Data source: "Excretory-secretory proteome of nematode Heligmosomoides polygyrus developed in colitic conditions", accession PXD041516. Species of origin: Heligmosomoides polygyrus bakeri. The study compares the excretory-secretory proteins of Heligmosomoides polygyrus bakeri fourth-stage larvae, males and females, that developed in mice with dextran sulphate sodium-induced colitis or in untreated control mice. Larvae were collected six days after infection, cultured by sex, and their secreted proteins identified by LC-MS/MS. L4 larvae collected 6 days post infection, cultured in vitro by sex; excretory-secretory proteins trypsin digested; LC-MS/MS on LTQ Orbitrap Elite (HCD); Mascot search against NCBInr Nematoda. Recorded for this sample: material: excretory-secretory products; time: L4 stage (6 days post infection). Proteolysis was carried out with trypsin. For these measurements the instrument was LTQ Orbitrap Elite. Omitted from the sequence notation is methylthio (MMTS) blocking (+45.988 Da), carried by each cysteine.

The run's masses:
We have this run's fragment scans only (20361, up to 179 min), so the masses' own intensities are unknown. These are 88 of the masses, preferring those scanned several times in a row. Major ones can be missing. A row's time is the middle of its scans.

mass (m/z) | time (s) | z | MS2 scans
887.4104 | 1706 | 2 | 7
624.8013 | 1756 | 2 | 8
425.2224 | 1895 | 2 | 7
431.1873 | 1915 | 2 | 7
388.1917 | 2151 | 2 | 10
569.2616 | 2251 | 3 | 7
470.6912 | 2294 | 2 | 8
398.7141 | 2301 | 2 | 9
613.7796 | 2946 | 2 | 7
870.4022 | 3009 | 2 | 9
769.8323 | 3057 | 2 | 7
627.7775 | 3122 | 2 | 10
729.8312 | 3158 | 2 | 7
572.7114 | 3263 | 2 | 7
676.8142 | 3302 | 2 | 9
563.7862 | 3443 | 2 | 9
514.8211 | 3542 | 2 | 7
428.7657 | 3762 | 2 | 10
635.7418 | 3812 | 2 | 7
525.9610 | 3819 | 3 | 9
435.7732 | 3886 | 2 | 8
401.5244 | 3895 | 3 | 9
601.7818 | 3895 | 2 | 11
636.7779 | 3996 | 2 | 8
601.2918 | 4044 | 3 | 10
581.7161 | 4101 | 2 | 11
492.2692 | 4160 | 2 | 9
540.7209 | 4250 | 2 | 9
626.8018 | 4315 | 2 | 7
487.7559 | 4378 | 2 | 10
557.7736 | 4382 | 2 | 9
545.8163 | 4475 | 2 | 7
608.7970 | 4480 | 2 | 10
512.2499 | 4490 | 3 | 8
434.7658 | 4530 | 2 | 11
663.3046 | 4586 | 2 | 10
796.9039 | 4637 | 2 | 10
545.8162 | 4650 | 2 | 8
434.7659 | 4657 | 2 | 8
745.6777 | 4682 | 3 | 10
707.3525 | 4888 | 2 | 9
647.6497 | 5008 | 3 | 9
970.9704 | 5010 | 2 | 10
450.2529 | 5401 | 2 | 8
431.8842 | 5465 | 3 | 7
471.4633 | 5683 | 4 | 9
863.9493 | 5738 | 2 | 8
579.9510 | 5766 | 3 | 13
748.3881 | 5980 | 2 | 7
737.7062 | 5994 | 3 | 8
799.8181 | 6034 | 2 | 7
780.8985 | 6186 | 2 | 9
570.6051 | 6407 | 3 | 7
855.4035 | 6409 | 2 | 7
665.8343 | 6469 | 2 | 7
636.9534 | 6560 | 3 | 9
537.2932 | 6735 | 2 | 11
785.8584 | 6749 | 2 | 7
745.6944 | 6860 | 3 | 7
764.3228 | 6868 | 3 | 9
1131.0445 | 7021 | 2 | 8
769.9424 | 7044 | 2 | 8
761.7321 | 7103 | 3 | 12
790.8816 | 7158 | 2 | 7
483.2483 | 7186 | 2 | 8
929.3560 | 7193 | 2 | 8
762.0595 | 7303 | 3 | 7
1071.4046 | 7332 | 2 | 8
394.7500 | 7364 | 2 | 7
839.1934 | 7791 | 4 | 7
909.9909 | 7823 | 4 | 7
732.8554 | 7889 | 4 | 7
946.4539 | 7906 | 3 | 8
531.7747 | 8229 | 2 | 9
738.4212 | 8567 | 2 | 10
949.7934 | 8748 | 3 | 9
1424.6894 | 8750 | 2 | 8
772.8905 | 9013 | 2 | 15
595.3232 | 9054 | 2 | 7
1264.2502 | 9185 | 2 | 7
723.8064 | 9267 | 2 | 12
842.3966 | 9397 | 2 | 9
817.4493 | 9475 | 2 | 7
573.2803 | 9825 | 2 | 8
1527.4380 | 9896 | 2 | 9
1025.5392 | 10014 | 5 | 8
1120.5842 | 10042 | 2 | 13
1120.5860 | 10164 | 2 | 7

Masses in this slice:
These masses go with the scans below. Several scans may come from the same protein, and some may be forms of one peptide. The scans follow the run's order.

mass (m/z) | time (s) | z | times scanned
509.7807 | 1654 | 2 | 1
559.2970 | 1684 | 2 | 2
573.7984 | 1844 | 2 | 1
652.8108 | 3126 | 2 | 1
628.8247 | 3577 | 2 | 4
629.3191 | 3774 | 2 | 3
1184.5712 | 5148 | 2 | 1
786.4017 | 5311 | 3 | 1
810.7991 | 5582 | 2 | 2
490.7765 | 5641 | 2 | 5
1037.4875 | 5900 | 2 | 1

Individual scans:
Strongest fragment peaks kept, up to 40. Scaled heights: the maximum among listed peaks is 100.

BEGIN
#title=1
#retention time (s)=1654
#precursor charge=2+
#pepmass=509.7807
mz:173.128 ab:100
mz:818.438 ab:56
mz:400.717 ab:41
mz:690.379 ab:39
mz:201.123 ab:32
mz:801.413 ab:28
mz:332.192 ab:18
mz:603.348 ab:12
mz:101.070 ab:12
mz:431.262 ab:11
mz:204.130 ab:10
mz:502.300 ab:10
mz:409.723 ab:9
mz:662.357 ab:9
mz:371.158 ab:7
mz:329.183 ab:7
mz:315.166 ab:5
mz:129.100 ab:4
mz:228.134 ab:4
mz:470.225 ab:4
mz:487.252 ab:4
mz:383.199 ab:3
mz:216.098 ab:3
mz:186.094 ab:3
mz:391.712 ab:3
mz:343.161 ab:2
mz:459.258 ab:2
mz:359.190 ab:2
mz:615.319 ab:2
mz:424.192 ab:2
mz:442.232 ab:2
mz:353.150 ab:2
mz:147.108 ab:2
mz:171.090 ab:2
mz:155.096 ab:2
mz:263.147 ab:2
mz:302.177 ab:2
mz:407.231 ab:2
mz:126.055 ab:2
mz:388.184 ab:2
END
Candidates, best first:
1. TVQSTAVQGK (prob. 0.99)
Peaks accounted for:
101.070	immonium Q
173.128	a2
201.123	b2
216.098	int(QS)
228.134	int(VQ)
302.177	y6^2+
315.166	y3-NH3
329.183	b3
332.192	y3
359.190	int(STAV)
388.184	int(QSTA)
400.717	y8-H2O^2+
409.723	y8^2+
431.262	y4
459.258	y9^2+
502.300	y5
603.348	y6
690.379	y7
801.413	y8-NH3
818.438	y8

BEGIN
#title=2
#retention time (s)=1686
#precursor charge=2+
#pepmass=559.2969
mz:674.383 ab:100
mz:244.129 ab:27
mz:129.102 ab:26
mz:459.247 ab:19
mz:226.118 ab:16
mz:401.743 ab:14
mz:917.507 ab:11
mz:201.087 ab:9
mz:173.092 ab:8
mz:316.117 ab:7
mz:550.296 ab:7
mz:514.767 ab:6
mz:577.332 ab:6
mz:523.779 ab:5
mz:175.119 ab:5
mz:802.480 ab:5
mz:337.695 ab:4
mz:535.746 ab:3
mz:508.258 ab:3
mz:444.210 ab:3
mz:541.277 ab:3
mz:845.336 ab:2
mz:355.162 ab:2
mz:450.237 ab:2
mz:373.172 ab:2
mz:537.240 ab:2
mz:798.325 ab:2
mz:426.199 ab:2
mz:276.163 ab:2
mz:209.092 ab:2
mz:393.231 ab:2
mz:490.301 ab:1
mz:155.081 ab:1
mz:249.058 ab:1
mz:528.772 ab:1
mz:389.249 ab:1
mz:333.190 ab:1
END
Candidates, best first:
1. AEDKPSTITR (prob. 0.99)
Peaks accounted for:
173.092	a2
175.119	y1
201.087	b2
244.129	int(DK)
276.163	y2
316.117	b3
337.695	y6^2+
355.162	int(EDK-H2O)
373.172	int(EDK)
389.249	y3
393.231	y7-NH3^2+
401.743	y7^2+
426.199	b4-H2O
444.210	b4
490.301	y4
514.767	y9-H2O^2+
523.779	y9^2+
550.296	parent-H2O^2+
577.332	y5
674.383	y6
802.480	y7
917.507	y8

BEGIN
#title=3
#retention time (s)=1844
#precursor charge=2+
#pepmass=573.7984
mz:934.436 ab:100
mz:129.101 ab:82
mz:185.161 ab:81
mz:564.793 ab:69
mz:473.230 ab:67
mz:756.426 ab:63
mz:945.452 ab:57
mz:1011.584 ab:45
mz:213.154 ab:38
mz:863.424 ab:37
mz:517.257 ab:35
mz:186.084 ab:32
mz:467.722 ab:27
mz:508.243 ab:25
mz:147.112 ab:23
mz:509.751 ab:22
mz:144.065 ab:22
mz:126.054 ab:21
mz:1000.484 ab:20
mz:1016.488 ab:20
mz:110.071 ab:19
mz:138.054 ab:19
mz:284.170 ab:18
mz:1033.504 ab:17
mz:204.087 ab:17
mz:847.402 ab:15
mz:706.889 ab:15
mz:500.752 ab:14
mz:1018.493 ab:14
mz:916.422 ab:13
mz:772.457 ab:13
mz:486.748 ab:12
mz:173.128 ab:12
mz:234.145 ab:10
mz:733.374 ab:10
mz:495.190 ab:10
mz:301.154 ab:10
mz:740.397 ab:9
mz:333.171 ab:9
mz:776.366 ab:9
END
Candidates, best first:
1. KAPDGEVDVSK via the M+2 peak (prob. 0.99)
Peaks accounted for:
129.101	y1-H2O
147.112	y1
234.145	y2
473.230	y9^2+
733.374	y7
945.452	y9
1016.488	y10

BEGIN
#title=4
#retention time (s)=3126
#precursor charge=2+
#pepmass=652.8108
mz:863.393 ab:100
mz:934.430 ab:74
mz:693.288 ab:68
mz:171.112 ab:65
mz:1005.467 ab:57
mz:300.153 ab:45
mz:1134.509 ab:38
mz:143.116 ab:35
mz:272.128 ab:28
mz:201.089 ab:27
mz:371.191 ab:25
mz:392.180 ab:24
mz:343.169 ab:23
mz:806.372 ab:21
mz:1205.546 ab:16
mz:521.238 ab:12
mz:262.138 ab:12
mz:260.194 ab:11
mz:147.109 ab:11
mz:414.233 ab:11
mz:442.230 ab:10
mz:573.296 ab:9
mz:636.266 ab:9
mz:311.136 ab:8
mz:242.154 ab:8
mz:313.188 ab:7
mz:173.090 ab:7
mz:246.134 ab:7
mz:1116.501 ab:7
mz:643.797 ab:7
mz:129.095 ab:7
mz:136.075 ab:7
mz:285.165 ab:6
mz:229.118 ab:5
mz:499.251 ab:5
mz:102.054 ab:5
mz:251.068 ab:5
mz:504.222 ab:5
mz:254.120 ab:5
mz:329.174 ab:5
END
Candidates, best first:
1. VAEAAGLGDQMDK (prob. 0.99)
Peaks accounted for:
102.054	immonium E
143.116	a2
171.112	b2
173.090	int(AE-CO)
201.089	int(AE)
262.138	y2
300.153	b3
313.188	int(AAGL)
371.191	b4
414.233	a5
442.230	b5
499.251	b6
521.238	y4
636.266	y5
693.288	y6
806.372	y7
863.393	y8
934.430	y9
1005.467	y10
1116.501	y11-H2O
1134.509	y11
1205.546	y12

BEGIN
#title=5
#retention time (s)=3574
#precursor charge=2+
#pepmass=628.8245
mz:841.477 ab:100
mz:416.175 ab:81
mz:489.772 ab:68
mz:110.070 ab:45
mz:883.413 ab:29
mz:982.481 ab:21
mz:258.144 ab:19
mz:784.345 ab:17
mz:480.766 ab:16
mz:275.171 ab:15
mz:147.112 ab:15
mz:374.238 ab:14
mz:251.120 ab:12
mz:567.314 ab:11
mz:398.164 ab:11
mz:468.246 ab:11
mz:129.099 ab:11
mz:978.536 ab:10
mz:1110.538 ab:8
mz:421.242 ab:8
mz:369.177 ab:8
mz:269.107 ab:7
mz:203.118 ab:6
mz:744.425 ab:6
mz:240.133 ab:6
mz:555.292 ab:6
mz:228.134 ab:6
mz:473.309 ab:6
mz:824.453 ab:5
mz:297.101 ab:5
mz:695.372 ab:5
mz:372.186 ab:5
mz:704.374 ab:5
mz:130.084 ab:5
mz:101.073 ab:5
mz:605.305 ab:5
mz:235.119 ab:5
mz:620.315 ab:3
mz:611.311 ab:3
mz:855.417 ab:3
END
Candidates, best first:
1. FMHPDGVVVQK (prob. 0.99)
Peaks accounted for:
110.070	immonium H
130.084	y1-NH3
147.112	y1
228.134	int(VQ)
235.119	int(HP)
251.120	a2
258.144	y2-NH3
269.107	int(MH)
275.171	y2
369.177	int(PDGV)
374.238	y3
398.164	b3-H2O
416.175	b3
421.242	y8^2+
468.246	int(PDGVV)
473.309	y4
480.766	y9-H2O^2+
489.772	y9^2+
555.292	y10^2+
567.314	int(PDGVVV)
620.315	parent-NH3^2+
744.425	y7
784.345	b7
824.453	y8-NH3
841.477	y8
855.417	a8
883.413	b8
978.536	y9
982.481	b9
1110.538	b10

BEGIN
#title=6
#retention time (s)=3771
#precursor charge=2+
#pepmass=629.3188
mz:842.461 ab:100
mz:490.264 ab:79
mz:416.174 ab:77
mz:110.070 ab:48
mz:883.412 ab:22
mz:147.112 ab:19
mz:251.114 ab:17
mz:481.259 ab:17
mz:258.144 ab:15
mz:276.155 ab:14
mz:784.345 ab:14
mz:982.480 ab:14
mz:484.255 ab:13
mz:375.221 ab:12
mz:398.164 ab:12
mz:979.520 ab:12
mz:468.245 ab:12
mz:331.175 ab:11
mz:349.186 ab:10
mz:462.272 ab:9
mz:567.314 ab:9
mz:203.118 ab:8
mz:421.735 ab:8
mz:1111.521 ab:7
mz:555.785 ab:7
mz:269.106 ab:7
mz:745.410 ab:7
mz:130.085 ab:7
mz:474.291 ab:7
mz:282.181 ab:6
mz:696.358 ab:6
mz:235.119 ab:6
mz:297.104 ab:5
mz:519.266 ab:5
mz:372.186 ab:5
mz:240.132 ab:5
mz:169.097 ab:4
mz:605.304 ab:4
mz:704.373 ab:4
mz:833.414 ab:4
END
Compared with scan 5, the neutral mass is about 0.99 Da heavier. The peaks in common include scan 5's b3, b7, b8, b9 and y1. Shifted by that mass: scan 5's b10 to 1111.521, y2 to 276.155, y3 to 375.221, y4 to 474.291, y7 to 745.410.
Candidates, best first:
1. FMHPDGVVVQ[+0.9840]K (prob. 0.99)
Peaks accounted for:
110.070	immonium H
130.085	y1-NH3
147.112	y1
235.119	int(HP)
258.144	y2-H2O
269.106	int(MH)
276.155	y2
375.221	y3
398.164	b3-H2O
416.174	b3
421.735	y8^2+
468.245	int(PDGVV)
474.291	y4
481.259	y9-H2O^2+
490.264	y9^2+
555.785	y10^2+
567.314	int(PDGVVV)
745.410	y7
784.345	b7
842.461	y8
883.412	b8
979.520	y9
982.480	b9
1111.521	b10

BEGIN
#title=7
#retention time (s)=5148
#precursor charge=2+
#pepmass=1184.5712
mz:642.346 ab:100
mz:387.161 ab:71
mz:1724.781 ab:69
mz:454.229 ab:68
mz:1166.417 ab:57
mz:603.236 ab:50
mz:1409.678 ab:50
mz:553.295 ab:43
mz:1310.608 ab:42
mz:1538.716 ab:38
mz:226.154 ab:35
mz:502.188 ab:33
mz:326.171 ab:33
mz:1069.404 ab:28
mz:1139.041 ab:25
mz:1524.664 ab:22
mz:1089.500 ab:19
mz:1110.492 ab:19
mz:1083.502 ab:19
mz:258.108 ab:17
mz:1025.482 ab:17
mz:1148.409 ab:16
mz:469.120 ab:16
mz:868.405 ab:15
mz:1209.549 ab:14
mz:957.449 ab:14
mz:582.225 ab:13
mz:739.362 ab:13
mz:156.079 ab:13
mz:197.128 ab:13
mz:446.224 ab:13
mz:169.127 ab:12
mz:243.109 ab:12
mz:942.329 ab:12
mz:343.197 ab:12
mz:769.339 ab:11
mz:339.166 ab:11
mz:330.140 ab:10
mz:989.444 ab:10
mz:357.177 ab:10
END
Candidates, best first:
1. SLPKPEEEDEGVVEGEPVEQVA via the M+2 peak (prob. 0.90)
Peaks accounted for:
326.171	int(EPV)
339.166	int(VEQ-H2O)
357.177	int(VEQ)
446.224	y4
454.229	int(PVEQ)
553.295	int(PVEQV)
642.346	y6
957.449	y9
1025.482	b9
1083.502	y20^2+
1089.500	b20^2+
1139.041	b21^2+
1310.608	b12
1409.678	b13
1538.716	b14
1724.781	b16

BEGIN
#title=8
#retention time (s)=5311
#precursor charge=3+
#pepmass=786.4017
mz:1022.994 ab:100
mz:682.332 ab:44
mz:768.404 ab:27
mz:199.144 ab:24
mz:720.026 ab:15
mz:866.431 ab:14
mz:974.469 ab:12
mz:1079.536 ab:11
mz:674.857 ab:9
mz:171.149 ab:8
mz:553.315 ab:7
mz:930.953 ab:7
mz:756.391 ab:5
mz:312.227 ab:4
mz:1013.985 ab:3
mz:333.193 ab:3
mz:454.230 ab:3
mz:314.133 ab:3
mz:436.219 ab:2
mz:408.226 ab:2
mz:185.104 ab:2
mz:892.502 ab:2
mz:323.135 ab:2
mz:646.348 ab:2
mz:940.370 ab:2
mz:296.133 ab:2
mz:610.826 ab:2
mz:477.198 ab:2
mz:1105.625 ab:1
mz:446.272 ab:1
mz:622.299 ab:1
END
Candidates, best first:
1. VVIPSEYGYGADGRPPQIPGGAR via the M+1 peak (prob. 0.90)
Peaks accounted for:
171.149	a2
199.144	b2
312.227	b3
314.133	int(PSE)
477.198	int(PSEY)
553.315	y11^2+
610.826	y12^2+
646.348	y13^2+
674.857	y14^2+
682.332	y20^3+
720.026	y21^3+
756.391	y15^2+
866.431	y17^2+
892.502	y9
930.953	y18^2+
974.469	y19^2+
1013.985	y20-H2O^2+
1022.994	y20^2+
1079.536	y21^2+
1105.625	y11

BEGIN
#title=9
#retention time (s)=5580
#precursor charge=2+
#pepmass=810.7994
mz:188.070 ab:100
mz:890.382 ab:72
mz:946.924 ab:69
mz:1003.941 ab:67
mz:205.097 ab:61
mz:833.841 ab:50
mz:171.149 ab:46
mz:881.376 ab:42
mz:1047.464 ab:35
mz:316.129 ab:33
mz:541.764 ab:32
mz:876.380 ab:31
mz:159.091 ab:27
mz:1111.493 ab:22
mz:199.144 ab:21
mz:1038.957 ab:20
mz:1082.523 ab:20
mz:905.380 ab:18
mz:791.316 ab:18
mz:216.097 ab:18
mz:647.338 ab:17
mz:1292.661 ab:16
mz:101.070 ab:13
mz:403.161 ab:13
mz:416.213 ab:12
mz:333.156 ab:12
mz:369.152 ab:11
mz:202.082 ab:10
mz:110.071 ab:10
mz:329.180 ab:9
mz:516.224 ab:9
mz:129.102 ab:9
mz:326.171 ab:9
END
Candidates, best first: no peptide assigned

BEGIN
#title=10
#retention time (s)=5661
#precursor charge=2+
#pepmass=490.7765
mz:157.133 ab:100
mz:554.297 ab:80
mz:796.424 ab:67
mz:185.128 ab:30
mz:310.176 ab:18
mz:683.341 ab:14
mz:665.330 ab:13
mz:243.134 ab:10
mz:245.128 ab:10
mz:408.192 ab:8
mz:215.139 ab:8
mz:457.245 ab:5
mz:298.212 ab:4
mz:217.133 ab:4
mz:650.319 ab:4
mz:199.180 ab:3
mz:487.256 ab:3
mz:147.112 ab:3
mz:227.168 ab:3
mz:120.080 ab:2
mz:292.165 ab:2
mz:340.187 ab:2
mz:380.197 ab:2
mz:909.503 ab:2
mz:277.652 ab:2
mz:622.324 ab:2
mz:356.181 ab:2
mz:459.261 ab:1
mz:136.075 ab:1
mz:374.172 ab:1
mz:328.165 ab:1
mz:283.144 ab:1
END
Candidates, best first:
1. AILEPFYK (prob. 0.99)
Peaks accounted for:
120.080	immonium F
136.075	immonium Y
147.112	y1
157.133	a2
185.128	b2
215.139	int(LE-CO)
217.133	int(PF-CO)
243.134	int(LE)
245.128	int(PF)
277.652	y4^2+
292.165	y2-H2O
298.212	b3
310.176	y2
340.187	int(LEP)
374.172	int(EPF)
408.192	int(PFY)
457.245	y3
487.256	int(LEPF)
554.297	y4
665.330	y5-H2O
683.341	y5
796.424	y6
909.503	y7

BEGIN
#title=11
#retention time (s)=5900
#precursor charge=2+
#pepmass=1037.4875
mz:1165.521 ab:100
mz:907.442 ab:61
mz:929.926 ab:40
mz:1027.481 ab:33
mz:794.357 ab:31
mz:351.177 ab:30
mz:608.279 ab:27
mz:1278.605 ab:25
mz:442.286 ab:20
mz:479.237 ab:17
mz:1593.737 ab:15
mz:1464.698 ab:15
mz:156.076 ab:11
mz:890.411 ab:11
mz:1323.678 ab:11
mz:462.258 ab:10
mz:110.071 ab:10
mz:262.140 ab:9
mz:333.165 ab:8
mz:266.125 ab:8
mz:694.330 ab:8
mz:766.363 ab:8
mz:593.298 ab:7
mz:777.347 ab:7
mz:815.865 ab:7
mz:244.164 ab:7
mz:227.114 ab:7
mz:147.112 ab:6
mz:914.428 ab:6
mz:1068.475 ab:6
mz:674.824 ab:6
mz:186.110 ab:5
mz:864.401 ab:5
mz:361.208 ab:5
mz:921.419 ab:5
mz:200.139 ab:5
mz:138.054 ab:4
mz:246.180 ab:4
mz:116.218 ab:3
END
Candidates, best first:
1. NVHQEWLPGSEAMMTVDK via the M+2 peak (prob. 0.99)
Peaks accounted for:
110.071	immonium H
147.112	y1
262.140	y2
266.125	int(HQ)
333.165	b3-H2O
351.177	b3
361.208	y3
462.258	y4
479.237	b4
593.298	y5
608.279	b5
674.824	b12^2+
766.363	a6
794.357	b6
890.411	b7-NH3
907.442	b7
921.419	y16-NH3^2+
929.926	y16^2+
1027.481	parent-H2O^2+
1068.475	y10
1165.521	y11
1278.605	y12
1464.698	y13
1593.737	y14

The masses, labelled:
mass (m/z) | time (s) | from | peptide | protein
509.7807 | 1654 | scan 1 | TVQSTAVQGK | Transthyretin-like family protein (A0A183G854)
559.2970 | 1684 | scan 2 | AEDKPSTITR | FABP domain-containing protein (A0A3P8BXV7)
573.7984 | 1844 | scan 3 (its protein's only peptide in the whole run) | KAPDGEVDVSK via the M+2 peak | Rab proteins geranylgeranyltransferase component A (A0A3P7XTD1) (rests on one peptide)
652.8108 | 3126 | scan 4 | VAEAAGLGDQMDK | NAC-A/B domain-containing protein (A0A183FJ63)
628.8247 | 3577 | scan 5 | FMHPDGVVVQK | SnoaL-like domain-containing protein (A0A183F2I9)
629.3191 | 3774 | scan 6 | FMHPDGVVVQ[+0.9840]K | SnoaL-like domain-containing protein (A0A183F2I9)
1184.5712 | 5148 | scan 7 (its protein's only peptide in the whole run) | SLPKPEEEDEGVVEGEPVEQVA via the M+2 peak | Rab proteins geranylgeranyltransferase component A (A0A3P7XTD1) (rests on one peptide)
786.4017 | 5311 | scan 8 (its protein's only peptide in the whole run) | VVIPSEYGYGADGRPPQIPGGAR via the M+1 peak | peptidylprolyl isomerase (A0A183F358) (rests on one peptide)
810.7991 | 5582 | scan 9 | no label | -
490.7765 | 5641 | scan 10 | AILEPFYK | SnoaL-like domain-containing protein (A0A183F2I9)
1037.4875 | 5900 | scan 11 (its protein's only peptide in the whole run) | NVHQEWLPGSEAMMTVDK via the M+2 peak | Rab proteins geranylgeranyltransferase component A (A0A3P7XTD1) (rests on one peptide)

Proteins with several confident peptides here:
- Scans 3, 7 and 11: 3 peptides of Rab proteins geranylgeranyltransferase component A (HPBE_LOCUS4509, A0A3P7XTD1). These scans cover residues 64-74, 96-113 and 430-451 of its 451 residues.
- Scans 5, 6 and 10: 2 peptides of SnoaL-like domain-containing protein (HPBE_LOCUS351, A0A183F2I9). These scans cover residues 19-26 and 43-53 of its 151 residues.